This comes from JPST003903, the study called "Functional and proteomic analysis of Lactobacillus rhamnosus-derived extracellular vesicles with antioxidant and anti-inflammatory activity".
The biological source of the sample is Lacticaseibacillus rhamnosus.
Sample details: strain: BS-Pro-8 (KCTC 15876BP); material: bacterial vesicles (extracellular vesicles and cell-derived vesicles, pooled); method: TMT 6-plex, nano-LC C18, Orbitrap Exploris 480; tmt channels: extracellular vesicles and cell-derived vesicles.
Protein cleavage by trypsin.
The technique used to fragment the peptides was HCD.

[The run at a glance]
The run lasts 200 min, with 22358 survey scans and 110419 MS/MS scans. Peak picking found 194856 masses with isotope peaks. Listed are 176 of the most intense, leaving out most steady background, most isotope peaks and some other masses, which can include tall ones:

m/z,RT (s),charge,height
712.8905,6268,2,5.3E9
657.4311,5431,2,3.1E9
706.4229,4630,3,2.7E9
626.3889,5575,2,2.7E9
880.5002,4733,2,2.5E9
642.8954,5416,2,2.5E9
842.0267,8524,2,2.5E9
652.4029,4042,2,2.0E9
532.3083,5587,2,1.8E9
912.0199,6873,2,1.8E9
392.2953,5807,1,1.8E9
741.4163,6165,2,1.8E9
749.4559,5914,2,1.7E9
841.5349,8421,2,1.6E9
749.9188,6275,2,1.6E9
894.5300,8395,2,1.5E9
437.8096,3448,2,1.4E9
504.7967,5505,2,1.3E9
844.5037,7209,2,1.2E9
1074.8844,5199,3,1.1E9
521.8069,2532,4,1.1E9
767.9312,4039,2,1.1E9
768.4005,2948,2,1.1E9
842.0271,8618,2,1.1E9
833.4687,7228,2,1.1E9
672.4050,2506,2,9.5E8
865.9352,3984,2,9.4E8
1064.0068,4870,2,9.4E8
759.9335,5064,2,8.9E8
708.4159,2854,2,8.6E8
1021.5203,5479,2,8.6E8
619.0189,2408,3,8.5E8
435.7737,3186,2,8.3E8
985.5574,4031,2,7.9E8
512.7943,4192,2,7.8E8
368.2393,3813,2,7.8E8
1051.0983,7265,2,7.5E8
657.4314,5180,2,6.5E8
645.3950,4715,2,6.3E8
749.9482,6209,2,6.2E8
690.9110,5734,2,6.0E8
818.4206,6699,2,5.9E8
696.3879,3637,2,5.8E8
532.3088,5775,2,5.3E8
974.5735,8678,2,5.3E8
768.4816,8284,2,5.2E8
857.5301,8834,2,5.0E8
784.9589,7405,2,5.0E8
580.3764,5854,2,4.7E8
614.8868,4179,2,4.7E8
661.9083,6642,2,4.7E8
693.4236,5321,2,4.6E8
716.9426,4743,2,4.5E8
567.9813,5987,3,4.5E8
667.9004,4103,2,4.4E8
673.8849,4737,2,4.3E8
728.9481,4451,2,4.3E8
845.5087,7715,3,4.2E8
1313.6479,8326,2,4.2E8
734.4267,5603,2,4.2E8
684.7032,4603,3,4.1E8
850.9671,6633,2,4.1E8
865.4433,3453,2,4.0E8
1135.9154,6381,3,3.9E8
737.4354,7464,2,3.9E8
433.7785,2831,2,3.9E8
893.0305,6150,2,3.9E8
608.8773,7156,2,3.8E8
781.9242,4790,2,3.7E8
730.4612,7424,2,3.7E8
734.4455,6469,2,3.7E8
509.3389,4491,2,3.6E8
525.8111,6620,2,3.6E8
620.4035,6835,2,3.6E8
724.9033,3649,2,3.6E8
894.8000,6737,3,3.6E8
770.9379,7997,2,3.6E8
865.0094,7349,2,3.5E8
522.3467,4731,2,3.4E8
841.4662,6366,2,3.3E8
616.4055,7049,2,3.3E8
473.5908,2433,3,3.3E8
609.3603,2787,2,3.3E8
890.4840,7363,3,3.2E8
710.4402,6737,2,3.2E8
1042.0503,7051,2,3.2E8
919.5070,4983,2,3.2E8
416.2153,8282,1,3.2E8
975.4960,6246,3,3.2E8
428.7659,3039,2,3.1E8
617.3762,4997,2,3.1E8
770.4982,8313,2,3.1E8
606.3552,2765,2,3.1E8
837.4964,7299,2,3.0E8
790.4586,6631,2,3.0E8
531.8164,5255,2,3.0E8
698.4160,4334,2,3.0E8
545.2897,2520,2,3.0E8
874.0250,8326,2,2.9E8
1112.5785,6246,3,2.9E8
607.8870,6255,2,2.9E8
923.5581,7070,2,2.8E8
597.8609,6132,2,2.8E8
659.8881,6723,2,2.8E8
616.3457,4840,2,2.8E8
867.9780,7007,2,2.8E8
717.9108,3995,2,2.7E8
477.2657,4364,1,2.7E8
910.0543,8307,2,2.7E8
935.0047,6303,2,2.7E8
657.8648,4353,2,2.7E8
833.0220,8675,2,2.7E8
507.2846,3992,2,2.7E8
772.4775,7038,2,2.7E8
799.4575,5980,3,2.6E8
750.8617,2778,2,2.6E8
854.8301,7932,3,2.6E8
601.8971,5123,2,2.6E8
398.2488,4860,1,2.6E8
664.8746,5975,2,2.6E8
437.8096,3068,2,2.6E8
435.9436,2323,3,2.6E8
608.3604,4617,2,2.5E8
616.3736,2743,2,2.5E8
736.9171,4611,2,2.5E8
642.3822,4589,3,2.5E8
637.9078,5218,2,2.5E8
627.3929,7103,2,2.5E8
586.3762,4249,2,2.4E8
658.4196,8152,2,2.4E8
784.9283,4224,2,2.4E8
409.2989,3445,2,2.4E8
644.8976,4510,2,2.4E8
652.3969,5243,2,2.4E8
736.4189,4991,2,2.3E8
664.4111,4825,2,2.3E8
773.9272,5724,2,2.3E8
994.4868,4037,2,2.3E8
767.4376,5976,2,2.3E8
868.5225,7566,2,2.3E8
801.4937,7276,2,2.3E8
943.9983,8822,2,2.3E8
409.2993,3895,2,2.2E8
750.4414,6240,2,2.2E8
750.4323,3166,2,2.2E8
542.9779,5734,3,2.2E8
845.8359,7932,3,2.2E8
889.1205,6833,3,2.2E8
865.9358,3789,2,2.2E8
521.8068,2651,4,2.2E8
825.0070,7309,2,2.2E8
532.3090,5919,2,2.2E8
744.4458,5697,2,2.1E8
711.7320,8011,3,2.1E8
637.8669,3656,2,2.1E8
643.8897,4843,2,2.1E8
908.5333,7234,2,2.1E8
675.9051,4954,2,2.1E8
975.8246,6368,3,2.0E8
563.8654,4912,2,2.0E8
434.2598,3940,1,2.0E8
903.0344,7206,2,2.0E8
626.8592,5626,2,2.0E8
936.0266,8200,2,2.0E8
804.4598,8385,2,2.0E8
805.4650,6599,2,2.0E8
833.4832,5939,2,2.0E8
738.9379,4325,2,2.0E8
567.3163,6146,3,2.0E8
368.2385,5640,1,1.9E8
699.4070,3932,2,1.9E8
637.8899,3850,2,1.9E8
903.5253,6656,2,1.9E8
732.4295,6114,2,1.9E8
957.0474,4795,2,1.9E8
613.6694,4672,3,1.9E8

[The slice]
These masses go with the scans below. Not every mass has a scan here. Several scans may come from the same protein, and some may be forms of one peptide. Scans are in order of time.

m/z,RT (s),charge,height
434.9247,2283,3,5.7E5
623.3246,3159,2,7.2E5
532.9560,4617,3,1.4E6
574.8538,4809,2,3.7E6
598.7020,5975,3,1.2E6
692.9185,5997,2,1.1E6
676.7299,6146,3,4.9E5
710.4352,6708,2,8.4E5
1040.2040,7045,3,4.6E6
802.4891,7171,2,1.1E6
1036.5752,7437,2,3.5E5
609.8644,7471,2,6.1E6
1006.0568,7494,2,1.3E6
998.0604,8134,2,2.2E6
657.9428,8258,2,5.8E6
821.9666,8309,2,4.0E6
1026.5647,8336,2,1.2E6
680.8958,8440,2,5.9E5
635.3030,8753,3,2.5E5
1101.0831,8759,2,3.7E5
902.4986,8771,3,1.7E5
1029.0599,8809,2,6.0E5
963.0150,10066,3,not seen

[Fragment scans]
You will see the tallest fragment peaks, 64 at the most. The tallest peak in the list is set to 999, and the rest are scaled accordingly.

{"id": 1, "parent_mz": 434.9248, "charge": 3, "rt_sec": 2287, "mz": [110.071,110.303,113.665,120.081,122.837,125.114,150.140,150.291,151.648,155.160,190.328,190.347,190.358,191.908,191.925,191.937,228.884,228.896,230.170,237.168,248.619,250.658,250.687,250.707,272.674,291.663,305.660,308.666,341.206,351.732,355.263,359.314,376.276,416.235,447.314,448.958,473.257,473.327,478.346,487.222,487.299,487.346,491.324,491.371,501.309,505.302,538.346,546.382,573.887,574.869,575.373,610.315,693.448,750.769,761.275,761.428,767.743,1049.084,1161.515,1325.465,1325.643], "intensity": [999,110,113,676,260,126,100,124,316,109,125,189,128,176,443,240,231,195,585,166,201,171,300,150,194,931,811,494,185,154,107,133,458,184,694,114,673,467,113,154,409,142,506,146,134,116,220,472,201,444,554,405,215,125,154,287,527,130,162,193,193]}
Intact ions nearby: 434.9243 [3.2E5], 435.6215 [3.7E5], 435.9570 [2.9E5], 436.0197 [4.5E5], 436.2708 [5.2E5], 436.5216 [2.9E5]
Top candidate: (tmt)-GEGHFVAK(tmt), 0.99
Fragment annotation:
110.071 → H immonium
120.081 → F immonium
230.170 → cleaved tag
305.660 → b4++
376.276 → y1+
416.235 → b2+
447.314 → y2+
473.257 → b3+
546.382 → y3+
610.315 → b4+
693.448 → y4+

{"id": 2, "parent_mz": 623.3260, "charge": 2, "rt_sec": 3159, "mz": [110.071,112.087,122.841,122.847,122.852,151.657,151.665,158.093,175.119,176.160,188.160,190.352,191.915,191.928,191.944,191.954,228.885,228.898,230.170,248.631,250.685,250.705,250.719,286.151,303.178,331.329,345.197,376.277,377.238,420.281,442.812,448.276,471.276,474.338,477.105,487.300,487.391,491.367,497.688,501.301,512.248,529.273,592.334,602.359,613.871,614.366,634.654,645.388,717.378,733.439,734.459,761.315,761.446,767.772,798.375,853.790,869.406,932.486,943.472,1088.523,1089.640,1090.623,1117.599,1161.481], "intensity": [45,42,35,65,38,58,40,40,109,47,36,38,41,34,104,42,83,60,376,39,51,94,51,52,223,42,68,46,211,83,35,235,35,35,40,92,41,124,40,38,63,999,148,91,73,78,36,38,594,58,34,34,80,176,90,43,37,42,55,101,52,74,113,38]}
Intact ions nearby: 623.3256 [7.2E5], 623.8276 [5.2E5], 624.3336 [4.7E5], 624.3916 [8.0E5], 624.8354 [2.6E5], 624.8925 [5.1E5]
Top candidate: (tmt)-FAPGDPEQR, 0.99
Fragment annotation:
112.087 → R-NH3 immonium
158.093 → y1-NH3+
175.119 → y1+
230.170 → cleaved tag
286.151 → y2-NH3+
303.178 → y2+
377.238 → b1+
420.281 → a2+
448.276 → b2+
512.248 → y4-NH3+
529.273 → y4+
717.378 → b5+
798.375 → y7+
869.406 → y8+
943.472 → b7+

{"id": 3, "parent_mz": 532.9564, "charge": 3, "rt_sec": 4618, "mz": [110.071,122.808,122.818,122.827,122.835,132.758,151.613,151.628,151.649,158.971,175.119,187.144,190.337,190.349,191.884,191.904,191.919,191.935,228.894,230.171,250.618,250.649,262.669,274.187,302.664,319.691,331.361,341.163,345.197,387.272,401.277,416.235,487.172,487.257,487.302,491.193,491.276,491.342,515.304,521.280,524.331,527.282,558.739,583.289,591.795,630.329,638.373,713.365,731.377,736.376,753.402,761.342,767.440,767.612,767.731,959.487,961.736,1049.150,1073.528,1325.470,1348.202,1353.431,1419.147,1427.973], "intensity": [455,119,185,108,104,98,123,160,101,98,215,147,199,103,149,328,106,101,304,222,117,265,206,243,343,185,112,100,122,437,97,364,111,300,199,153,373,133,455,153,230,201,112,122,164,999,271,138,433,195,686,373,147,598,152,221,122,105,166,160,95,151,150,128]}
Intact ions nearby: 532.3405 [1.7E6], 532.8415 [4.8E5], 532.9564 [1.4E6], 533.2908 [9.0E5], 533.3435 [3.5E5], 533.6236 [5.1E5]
Top candidate: (tmt)-DAVDTLDNHLVR, 0.99
Fragment annotation:
110.071 → H immonium
175.119 → y1+
230.171 → cleaved tag
262.669 → y4++
274.187 → y2+
319.691 → y5++
345.197 → b1+
387.272 → y3+
416.235 → b2+
487.302 → a3+
515.304 → b3+
524.331 → y4+
527.282 → precursor-NH3+++
630.329 → b4+
638.373 → y5+
713.365 → b5-H2O+
731.377 → b5+
736.376 → y6-NH3+
753.402 → y6+
959.487 → b7+
1073.528 → b8+

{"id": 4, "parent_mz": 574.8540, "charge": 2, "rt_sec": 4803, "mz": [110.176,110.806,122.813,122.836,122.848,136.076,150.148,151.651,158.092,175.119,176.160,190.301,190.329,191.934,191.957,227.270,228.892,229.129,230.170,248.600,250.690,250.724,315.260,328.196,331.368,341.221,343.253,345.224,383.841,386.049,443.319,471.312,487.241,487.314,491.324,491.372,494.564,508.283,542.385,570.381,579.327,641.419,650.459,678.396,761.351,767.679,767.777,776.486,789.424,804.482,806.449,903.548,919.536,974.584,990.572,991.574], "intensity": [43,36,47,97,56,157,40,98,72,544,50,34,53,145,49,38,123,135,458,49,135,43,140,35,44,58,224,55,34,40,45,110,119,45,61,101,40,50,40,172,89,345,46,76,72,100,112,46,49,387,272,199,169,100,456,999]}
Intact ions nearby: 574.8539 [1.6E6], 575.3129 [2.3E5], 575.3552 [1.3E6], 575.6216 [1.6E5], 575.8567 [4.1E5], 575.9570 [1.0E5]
Top candidate: (tmt)-LQVAYVAR, 0.99
Fragment annotation:
136.076 → Y immonium
158.092 → y1-NH3+
175.119 → y1+
229.129 → y2-NH3+
230.170 → cleaved tag
315.260 → a1+
328.196 → y3-NH3+
343.253 → b1+
345.224 → y3+
443.319 → a2+
471.312 → b2+
508.283 → y4+
542.385 → a3+
570.381 → b3+
579.327 → y5+
641.419 → b4+
678.396 → y6+
776.486 → a5+
789.424 → y7-NH3+
804.482 → b5+
806.449 → y7+
903.548 → b6+
974.584 → b7+

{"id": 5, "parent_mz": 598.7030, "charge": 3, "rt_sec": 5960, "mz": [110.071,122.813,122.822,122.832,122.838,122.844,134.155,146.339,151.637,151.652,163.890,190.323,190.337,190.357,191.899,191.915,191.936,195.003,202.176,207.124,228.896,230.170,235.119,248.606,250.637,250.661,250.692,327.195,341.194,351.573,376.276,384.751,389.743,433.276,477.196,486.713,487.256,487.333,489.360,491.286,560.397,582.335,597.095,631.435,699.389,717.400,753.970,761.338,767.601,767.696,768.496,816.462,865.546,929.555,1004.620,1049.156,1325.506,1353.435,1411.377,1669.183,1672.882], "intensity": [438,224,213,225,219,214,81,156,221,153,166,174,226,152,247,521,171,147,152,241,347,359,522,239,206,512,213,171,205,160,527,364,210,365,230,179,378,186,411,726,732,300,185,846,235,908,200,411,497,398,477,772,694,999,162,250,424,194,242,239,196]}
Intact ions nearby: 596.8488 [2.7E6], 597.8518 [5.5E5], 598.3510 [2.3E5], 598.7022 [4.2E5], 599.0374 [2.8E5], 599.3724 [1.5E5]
Top candidate: (tmt)-DIGTTVLPHAALK(tmt), 0.99
Fragment annotation:
110.071 → H immonium
230.170 → cleaved tag
376.276 → y1+
384.751 → y5++
433.276 → y6++
489.360 → y2+
560.397 → y3+
582.335 → b9++
631.435 → y4+
699.389 → b5-H2O+
717.400 → b5+
768.496 → y5+
816.462 → b6+
865.546 → y6+
929.555 → b7+

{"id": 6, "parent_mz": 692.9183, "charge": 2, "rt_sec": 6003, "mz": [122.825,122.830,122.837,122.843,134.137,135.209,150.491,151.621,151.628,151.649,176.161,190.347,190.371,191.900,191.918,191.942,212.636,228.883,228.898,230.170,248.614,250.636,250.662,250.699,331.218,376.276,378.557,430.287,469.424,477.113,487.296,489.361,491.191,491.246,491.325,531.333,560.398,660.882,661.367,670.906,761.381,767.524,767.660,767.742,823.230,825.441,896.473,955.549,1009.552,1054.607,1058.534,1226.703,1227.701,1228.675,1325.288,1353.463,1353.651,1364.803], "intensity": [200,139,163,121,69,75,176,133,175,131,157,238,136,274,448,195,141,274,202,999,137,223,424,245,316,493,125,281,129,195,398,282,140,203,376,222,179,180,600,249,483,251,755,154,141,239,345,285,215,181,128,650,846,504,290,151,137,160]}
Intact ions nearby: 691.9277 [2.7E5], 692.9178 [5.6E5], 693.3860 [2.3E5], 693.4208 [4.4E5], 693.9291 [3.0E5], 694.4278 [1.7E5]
Top candidate: (tmt)-TVTYMALK(tmt), 0.99
Fragment annotation:
230.170 → cleaved tag
331.218 → b1+
376.276 → y1+
430.287 → b2+
489.361 → y2+
531.333 → b3+
560.398 → y3+
825.441 → b5+
896.473 → b6+
955.549 → y6+
1009.552 → b7+
1054.607 → y7+

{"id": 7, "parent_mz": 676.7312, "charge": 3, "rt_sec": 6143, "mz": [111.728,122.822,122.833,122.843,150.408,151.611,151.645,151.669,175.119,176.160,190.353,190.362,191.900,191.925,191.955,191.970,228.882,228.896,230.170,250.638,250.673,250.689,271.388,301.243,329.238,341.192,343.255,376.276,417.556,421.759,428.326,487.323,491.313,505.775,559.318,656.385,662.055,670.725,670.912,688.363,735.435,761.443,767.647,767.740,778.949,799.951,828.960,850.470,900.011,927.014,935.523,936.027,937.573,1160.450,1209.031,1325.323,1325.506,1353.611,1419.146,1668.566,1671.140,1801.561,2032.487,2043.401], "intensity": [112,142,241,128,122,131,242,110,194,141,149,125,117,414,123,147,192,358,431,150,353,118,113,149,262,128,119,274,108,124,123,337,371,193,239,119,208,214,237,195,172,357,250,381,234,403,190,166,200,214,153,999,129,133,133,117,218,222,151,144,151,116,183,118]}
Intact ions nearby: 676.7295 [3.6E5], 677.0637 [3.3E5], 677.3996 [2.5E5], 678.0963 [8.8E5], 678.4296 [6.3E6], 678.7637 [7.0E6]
Top candidate: (tmt)-VTPEVLK(tmt)DESPLSR, 0.99
Fragment annotation:
175.119 → y1+
230.170 → cleaved tag
301.243 → a1+
329.238 → b1+
559.318 → y5+
656.385 → b4+
670.725 → precursor-H2O+++
670.912 → b8++
688.363 → y6+
735.435 → b9++
778.949 → b10++
799.951 → y12++
850.470 → y13++

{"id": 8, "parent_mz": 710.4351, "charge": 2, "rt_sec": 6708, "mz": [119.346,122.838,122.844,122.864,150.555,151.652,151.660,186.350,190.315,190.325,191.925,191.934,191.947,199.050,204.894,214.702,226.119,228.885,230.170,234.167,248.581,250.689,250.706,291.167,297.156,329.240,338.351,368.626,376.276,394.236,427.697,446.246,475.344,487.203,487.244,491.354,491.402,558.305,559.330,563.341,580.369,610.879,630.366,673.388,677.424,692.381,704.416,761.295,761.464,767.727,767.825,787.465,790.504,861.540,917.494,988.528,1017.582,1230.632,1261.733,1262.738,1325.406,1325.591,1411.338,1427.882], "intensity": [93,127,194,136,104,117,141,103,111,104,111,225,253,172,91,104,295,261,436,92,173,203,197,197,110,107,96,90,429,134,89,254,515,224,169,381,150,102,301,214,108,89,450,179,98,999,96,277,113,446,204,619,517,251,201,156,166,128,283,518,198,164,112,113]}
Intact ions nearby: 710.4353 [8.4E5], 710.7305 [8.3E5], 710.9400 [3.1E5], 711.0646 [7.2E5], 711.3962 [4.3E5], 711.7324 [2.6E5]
Top candidate: (tmt)-SEIAPLGFK(tmt), 0.65 or other, 0.35
Fragment annotation:
230.170 → cleaved tag
376.276 → y1+
446.246 → b2+
559.330 → b3+
563.341 → y3-NH3+
580.369 → y3+
630.366 → b4+
790.504 → y5+
861.540 → y6+

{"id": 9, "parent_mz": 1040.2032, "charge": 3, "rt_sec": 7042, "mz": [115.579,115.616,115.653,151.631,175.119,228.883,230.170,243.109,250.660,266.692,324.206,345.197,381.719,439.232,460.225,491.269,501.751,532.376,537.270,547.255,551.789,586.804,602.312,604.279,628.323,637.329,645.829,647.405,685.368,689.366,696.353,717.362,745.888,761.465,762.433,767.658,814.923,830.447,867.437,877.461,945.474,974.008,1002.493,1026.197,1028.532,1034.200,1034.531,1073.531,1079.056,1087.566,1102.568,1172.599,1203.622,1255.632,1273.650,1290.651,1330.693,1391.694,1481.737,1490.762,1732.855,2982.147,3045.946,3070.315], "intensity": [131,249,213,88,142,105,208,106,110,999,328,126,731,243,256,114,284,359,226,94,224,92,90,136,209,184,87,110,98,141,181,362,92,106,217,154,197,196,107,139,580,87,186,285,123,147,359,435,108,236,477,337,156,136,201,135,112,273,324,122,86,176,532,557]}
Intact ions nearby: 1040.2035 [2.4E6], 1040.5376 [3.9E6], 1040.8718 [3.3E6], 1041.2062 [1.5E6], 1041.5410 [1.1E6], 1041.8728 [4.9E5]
Top candidate: (tmt)-DDSGILDGAVTLNQVTSTPQNDDK(tmt)R at M+1, 0.90
Fragment annotation:
175.119 → y1+
230.170 → cleaved tag
243.109 → internal NQ
266.692 → y2++
324.206 → y3++
345.197 → b1+
381.719 → y4++
460.225 → b2+
532.376 → y2+
547.255 → b3+
604.279 → b4+
647.405 → y3+
689.366 → a5+
717.362 → b5+
762.433 → y4+
830.447 → b6+
945.474 → b7+
1002.493 → b8+
1034.200 → precursor-NH3+++
1034.531 → precursor-NH3+++ 13C
1073.531 → b9+
1172.599 → b10+
1255.632 → b11-H2O+
1273.650 → b11+

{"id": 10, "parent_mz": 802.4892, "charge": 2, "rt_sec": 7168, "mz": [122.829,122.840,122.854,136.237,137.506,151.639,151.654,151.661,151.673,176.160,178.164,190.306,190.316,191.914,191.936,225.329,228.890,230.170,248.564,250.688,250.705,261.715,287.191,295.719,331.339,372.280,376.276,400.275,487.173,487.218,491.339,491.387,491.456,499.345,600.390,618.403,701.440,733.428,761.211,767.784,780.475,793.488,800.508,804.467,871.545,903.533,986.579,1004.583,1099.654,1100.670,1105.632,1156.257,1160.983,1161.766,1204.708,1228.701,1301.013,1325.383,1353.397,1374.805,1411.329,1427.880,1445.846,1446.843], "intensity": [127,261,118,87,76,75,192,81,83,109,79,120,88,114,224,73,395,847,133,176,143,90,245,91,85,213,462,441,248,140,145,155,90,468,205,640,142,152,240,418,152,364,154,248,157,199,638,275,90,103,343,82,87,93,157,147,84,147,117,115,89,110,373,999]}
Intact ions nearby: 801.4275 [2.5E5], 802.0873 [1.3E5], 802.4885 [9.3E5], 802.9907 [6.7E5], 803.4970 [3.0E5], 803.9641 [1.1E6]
Top candidate: (tmt)-GLVTTVADLEK(tmt), 0.99
Fragment annotation:
230.170 → cleaved tag
287.191 → b1+
372.280 → a2+
376.276 → y1+
400.275 → b2+
499.345 → b3+
600.390 → b4+
618.403 → y3+
701.440 → b5+
733.428 → y4+
793.488 → precursor-H2O++
800.508 → b6+
804.467 → y5+
871.545 → b7+
903.533 → y6+
986.579 → b8+
1004.583 → y7+
1099.654 → b9+
1105.632 → y8+
1204.708 → y9+
1228.701 → b10+

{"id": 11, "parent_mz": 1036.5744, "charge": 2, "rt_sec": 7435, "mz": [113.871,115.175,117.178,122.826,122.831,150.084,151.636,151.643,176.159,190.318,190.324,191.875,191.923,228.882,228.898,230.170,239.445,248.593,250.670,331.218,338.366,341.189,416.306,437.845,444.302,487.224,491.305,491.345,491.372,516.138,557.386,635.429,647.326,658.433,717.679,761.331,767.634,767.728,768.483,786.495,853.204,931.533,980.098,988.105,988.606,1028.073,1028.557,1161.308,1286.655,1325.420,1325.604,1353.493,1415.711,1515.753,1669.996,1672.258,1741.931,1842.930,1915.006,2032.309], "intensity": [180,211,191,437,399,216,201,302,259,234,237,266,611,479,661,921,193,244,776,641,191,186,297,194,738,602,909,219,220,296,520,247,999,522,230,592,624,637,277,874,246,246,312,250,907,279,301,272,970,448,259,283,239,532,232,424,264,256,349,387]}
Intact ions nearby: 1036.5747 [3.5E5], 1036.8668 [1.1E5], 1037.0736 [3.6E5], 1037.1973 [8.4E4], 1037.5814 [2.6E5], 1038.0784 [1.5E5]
Top candidate: (tmt)-TILTQPLVQSDAWNTR, 0.90
Fragment annotation:
230.170 → cleaved tag
331.218 → b1+
416.306 → a2+
444.302 → b2+
557.386 → b3+
647.326 → y5+
658.433 → b4+
768.483 → b5-H2O+
786.495 → b5+
1286.655 → y11+
1515.753 → y13+
1741.931 → y15+

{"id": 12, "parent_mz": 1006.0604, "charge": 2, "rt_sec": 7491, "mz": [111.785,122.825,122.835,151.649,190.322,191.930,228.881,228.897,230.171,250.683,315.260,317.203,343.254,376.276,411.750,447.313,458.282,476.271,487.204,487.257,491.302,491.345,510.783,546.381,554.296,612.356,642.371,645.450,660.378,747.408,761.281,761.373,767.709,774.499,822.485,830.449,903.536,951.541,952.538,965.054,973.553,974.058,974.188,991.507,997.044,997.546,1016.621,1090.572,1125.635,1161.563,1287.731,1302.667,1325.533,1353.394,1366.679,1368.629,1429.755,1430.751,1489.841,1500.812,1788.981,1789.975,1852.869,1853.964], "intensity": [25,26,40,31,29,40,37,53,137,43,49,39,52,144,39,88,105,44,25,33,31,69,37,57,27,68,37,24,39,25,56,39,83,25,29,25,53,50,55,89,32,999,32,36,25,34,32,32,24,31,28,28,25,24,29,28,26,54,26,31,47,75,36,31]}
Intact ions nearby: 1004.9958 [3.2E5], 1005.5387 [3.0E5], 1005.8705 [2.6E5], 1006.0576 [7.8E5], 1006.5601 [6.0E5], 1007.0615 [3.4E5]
Top candidate: (tmt)-IDTTSM(ox)TIEEVVAK(tmt), 0.99
Fragment annotation:
230.171 → cleaved tag
315.260 → a1+
343.254 → b1+
376.276 → y1+
447.313 → y2+
458.282 → b2+
546.381 → y3+
642.371 → b4-H2O+
645.450 → y4+
660.378 → b4+
747.408 → b5+
774.499 → y5+
830.449 → b6-CH4SO+
903.536 → y6+
974.058 → precursor-CH4SO++
997.044 → precursor-H2O++
997.546 → precursor-NH3++
1016.621 → y7+
1090.572 → b8-H2O+
1287.731 → y10-CH4SO+
1302.667 → b10-CH4SO+
1489.841 → y12-CH4SO+

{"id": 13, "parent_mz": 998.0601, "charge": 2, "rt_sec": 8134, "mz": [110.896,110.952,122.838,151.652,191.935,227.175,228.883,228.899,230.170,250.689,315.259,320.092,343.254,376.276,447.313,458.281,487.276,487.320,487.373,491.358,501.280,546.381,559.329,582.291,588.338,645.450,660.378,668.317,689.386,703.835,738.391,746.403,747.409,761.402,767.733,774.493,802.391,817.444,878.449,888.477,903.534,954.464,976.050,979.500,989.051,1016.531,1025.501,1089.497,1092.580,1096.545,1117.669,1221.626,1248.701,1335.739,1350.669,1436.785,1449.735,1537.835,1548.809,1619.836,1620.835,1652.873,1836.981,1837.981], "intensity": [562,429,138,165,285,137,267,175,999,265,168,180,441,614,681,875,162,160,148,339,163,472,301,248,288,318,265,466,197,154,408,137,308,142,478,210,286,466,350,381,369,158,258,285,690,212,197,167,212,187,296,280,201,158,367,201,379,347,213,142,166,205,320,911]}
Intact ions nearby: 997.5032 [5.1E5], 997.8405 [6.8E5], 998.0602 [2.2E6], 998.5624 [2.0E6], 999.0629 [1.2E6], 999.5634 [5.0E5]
Relative to scan 12, this peptide measures about 16.00 Da lighter. The peaks in common include that scan's b4+, b5+, y1+, y2+, y3+, y4+, y5+ and y6+.
Top candidate: (tmt)-IDTTSMTIEEVVAK(tmt), 0.99
Fragment annotation:
230.170 → cleaved tag
315.259 → a1+
343.254 → b1+
376.276 → y1+
447.313 → y2+
458.281 → b2+
546.381 → y3+
559.329 → b3+
645.450 → y4+
660.378 → b4+
747.409 → b5+
774.493 → y5+
878.449 → b6+
903.534 → y6+
979.500 → b7+
989.051 → precursor-H2O++
1092.580 → b8+
1117.669 → y8+
1221.626 → b9+
1248.701 → y9+
1335.739 → y10+
1350.669 → b10+
1436.785 → y11+
1449.735 → b11+
1537.835 → y12+
1548.809 → b12+
1619.836 → b13+
1620.835 → b13+ 13C
1652.873 → y13+
Probable second peptide in the scan: (tmt)-NMITGAAQM(ox)DGAILVVAATDGPM(ox)PQTR, charge 3, m/z 997.50; its peaks: y4+ 501.280, b3+ 588.338, b4+ 689.386, b5+ 746.403, y7+ 802.391, b6+ 817.444, b7+ 888.477, y10+ 1089.497

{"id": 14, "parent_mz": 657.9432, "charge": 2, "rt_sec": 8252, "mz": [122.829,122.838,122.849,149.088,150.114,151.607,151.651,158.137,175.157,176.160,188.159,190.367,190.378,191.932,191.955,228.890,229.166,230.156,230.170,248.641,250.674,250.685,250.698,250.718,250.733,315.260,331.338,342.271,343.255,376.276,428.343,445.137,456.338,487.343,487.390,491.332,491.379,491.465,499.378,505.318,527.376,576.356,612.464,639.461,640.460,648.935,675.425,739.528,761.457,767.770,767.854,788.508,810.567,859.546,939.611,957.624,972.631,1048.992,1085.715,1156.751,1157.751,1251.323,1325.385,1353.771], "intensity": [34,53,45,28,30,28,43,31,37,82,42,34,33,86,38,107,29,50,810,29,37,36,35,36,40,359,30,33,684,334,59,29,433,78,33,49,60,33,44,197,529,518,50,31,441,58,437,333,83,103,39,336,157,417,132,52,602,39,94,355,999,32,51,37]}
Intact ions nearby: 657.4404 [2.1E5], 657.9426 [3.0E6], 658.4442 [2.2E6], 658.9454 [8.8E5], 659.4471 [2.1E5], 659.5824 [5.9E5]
Top candidate: (tmt)-ILALVAEK(tmt), 0.99
Fragment annotation:
230.170 → cleaved tag
315.260 → a1+
343.255 → b1+
376.276 → y1+
428.343 → a2+
456.338 → b2+
499.378 → a3+
505.318 → y2+
527.376 → b3+
576.356 → y3+
612.464 → a4+
640.460 → b4+
648.935 → precursor-H2O++
675.425 → y4+
739.528 → b5+
788.508 → y5+
810.567 → b6+
859.546 → y6+
939.611 → b7+
972.631 → y7+

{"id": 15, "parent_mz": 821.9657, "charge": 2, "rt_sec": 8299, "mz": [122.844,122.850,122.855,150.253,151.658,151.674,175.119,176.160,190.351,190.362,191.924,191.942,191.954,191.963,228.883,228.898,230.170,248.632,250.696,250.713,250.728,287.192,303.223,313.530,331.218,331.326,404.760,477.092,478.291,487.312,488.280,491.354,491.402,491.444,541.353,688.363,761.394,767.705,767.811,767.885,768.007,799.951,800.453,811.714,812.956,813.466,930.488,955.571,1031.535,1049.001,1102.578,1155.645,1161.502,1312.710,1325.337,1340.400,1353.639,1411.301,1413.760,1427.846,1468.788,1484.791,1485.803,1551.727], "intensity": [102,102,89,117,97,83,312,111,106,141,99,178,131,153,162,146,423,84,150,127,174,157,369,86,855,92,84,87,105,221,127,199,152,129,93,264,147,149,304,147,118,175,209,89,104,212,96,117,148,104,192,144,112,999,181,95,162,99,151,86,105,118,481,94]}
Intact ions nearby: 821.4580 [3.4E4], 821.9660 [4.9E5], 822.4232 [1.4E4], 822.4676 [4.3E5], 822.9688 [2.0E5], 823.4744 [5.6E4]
Top candidate: (tmt)-TPLATLEAEIAER, 0.99
Fragment annotation:
175.119 → y1+
230.170 → cleaved tag
303.223 → a1+
331.218 → b1+
488.280 → y4+
541.353 → b3+
688.363 → y6+
812.956 → precursor-H2O++
930.488 → y8+
955.571 → b7+
1031.535 → y9+
1102.578 → y10+
1155.645 → b9+
1312.710 → y12+

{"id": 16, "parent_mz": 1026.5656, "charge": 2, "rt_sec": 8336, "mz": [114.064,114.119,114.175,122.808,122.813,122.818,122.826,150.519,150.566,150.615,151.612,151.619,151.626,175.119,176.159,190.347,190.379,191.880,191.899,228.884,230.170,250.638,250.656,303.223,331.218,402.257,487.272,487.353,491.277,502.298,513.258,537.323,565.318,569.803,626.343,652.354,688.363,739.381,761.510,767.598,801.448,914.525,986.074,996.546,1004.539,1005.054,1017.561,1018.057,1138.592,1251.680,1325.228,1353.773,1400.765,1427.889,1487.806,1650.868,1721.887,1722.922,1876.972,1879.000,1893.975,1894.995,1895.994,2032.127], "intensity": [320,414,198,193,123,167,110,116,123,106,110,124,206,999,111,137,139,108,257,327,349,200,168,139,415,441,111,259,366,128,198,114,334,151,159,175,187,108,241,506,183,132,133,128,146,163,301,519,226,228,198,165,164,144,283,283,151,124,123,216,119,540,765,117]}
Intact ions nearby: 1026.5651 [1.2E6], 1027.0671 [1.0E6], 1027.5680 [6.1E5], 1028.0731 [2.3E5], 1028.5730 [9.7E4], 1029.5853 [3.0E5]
Top candidate: (tmt)-TAYSSTNALLLGEVLDR, 0.99
Fragment annotation:
175.119 → y1+
230.170 → cleaved tag
303.223 → a1+
331.218 → b1+
402.257 → b2+
502.298 → y4+
537.323 → a3+
565.318 → b3+
652.354 → b4+
688.363 → y6+
739.381 → b5+
801.448 → y7+
914.525 → y8+
1017.561 → precursor-H2O++
1018.057 → precursor-NH3++
1138.592 → b9+
1251.680 → b10+
1400.765 → y13+
1487.806 → y14+
1650.868 → y15+

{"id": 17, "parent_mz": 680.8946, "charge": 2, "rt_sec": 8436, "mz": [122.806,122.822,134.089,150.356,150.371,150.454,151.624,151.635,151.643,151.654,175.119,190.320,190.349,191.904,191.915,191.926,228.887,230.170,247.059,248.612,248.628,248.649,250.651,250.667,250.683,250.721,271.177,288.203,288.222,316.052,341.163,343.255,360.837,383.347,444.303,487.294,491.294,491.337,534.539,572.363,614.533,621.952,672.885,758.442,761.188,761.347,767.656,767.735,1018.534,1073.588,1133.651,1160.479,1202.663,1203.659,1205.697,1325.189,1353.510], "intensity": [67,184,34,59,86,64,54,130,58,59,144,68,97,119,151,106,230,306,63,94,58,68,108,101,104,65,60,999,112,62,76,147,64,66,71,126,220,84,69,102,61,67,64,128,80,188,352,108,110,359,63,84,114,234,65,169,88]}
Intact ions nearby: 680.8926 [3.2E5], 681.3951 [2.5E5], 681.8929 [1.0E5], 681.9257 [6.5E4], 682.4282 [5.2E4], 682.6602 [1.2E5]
Top candidate: (tmt)-LTQWLSDLR, 0.80 or other, 0.20
Fragment annotation:
175.119 → y1+
230.170 → cleaved tag
271.177 → y2-NH3+
288.203 → y2+
343.255 → b1+
444.303 → b2+
572.363 → b3+
758.442 → b4+
1018.534 → y8+
1073.588 → b7+

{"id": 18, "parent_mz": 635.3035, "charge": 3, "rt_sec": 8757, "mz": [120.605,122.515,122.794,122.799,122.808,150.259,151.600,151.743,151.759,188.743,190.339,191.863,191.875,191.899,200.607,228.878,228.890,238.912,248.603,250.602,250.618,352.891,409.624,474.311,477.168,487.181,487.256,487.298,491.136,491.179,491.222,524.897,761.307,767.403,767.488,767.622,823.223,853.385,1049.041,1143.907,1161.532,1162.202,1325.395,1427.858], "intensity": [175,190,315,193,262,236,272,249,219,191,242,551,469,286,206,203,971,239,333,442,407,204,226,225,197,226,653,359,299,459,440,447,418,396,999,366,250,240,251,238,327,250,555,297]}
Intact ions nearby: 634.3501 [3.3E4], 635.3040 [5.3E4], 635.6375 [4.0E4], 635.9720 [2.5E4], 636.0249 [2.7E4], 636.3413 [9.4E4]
Top candidate: unidentified

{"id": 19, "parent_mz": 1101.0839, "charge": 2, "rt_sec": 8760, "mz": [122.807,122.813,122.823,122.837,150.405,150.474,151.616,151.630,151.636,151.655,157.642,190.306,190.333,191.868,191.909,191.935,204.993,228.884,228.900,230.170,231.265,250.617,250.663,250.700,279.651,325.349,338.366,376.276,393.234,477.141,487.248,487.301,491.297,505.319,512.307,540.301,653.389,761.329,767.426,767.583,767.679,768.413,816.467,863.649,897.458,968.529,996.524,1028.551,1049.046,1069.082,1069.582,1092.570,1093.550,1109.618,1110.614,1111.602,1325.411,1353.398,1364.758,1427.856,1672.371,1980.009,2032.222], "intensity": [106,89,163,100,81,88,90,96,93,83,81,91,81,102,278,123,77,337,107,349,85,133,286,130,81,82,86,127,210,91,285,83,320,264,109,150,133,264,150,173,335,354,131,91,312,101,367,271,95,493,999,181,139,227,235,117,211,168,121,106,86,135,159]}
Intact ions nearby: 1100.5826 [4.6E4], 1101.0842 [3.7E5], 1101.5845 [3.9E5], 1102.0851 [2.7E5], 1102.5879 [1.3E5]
Top candidate: (tmt)-YFLDEVLPDM(ox)LDEK(tmt), 0.99
Fragment annotation:
230.170 → cleaved tag
376.276 → y1+
393.234 → b1+
505.319 → y2+
512.307 → a2+
540.301 → b2+
653.389 → b3+
768.413 → b4+
816.467 → y5-CH4SO+
897.458 → b5+
968.529 → a6+
996.524 → b6+
1028.551 → y7-CH4SO+
1069.082 → precursor-CH4SO++
1069.582 → precursor-CH4SO++ 13C
1092.570 → precursor-NH3++
1109.618 → b7+
1110.614 → b7+ 13C

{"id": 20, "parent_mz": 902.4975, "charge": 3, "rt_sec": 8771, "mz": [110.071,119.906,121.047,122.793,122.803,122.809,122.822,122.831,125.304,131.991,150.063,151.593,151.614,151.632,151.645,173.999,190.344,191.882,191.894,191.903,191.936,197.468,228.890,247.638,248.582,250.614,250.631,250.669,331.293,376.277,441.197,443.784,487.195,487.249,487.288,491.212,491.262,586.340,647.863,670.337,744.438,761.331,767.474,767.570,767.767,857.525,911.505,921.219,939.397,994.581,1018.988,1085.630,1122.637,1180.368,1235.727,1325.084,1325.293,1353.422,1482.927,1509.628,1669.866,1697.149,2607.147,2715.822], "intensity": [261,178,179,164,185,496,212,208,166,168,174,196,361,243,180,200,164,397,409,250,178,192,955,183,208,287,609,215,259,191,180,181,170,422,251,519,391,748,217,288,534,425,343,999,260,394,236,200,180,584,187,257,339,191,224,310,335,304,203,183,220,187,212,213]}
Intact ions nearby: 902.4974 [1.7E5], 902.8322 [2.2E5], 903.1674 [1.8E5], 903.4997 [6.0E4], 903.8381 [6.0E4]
Top candidate: (tmt)-DQLPLDDETTILQHLSQLQIR, 0.90
Fragment annotation:
110.071 → H immonium
586.340 → b3+
744.438 → y6+
857.525 → y7+
911.505 → b6+
994.581 → y8+
1122.637 → y9+
1235.727 → y10+

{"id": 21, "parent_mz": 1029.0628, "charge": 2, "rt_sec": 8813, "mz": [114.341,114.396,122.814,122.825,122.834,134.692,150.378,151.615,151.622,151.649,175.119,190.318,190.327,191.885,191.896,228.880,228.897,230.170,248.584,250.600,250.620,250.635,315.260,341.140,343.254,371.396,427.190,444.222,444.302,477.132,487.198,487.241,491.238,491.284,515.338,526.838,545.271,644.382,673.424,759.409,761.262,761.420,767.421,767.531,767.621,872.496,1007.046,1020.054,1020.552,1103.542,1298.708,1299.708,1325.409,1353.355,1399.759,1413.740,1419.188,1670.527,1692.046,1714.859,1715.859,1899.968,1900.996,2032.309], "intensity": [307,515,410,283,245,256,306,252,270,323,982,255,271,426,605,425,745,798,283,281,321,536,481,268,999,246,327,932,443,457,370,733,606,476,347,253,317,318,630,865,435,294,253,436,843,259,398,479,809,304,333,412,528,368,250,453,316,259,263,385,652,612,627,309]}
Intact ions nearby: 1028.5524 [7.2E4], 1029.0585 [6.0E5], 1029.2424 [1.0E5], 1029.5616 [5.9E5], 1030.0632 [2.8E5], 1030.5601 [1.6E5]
Top candidate: (tmt)-ITAEDLANTVAALTPGDR, 0.99
Fragment annotation:
175.119 → y1+
230.170 → cleaved tag
315.260 → a1+
343.254 → b1+
427.190 → y4-NH3+
444.222 → y4+
444.302 → b2+
515.338 → b3+
545.271 → y5+
644.382 → b4+
759.409 → b5+
872.496 → b6+
1020.054 → precursor-H2O++
1020.552 → precursor-NH3++
1298.708 → y13+
1299.708 → y13+ 13C
1399.759 → b12+
1413.740 → y14+
1714.859 → y17+
1715.859 → y17+ 13C

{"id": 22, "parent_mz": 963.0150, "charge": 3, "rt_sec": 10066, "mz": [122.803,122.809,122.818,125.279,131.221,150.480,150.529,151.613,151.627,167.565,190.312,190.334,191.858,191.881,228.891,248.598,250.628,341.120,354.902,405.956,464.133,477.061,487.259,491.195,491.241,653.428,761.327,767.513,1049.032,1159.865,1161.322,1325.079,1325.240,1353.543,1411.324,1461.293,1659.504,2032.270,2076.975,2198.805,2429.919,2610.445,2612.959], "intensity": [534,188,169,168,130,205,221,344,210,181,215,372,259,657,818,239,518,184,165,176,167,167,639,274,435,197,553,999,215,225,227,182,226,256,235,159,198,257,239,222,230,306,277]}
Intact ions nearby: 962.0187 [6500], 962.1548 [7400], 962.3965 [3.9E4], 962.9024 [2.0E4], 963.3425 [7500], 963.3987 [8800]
Top candidate: no peptide assigned

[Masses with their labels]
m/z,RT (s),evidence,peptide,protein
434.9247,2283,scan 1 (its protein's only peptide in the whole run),(tmt)-GEGHFVAK(tmt),RNA methyltransferase (A0AAP8J2H9) (rests on one peptide)
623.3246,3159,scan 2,(tmt)-FAPGDPEQR,cmk
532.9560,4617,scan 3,(tmt)-DAVDTLDNHLVR,rexB
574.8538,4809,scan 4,(tmt)-LQVAYVAR,HAD family hydrolase (A0A2A5L6S4)
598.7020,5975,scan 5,(tmt)-DIGTTVLPHAALK(tmt),cmk
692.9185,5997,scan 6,(tmt)-TVTYMALK(tmt),cmk
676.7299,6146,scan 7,(tmt)-VTPEVLK(tmt)DESPLSR,Serine hydrolase (A0AAP8J0Q8)
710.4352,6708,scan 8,(tmt)-SEIAPLGFK(tmt) (uncertain),"rexB, if the peptide is right"
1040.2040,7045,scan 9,(tmt)-DDSGILDGAVTLNQVTSTPQNDDK(tmt)R at M+1,Iron-sulfur cluster biosynthesis family protein (A0A2A5L652)
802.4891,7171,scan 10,(tmt)-GLVTTVADLEK(tmt),Serine hydrolase (A0AAP8J0Q8)
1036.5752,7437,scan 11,(tmt)-TILTQPLVQSDAWNTR,HAD family hydrolase (A0A2A5L6S4)
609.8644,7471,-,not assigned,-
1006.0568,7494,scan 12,(tmt)-IDTTSM(ox)TIEEVVAK(tmt),a variant or close relative of cmk
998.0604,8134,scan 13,(tmt)-IDTTSMTIEEVVAK(tmt),a variant or close relative of cmk
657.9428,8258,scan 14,(tmt)-ILALVAEK(tmt),cmk
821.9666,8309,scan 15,(tmt)-TPLATLEAEIAER,cmk
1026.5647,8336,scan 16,(tmt)-TAYSSTNALLLGEVLDR,Serine hydrolase (A0AAP8J0Q8)
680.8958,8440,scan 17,(tmt)-LTQWLSDLR (uncertain),"HAD family hydrolase (A0A2A5L6S4), if the peptide is right"
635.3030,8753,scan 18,not assigned,-
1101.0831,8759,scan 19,(tmt)-YFLDEVLPDM(ox)LDEK(tmt),HD domain-containing protein (A0AAP8LXD1)
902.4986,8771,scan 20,(tmt)-DQLPLDDETTILQHLSQLQIR,cmk
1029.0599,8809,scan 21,(tmt)-ITAEDLANTVAALTPGDR,rexB
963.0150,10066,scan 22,not assigned,-

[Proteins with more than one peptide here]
- Scans 2, 5, 6, 12, 13, 14, 15 and 20: 7 peptides of Cytidylate kinase (cmk, A0A7Y7UIT4) or of its close relatives.
- Scans 3 and 21: 2 peptides of ATP-dependent helicase/deoxyribonuclease subunit B (rexB, A0A5P5ZD66). These scans cover residues 142-159 and 426-437 of its 1179 residues. Scan 8 may belong here too.
- Scans 4 and 11: 2 peptides of HAD family hydrolase (BWR10_08220, A0A2A5L6S4). These scans cover residues 81-88 and 132-147 of its 177 residues. Scan 17 may belong here too.
- Scans 7, 10 and 16: 3 peptides of Serine hydrolase (CYJ91_09545, A0AAP8J0Q8). These scans cover residues 2-15, 169-185 and 242-252 of its 341 residues.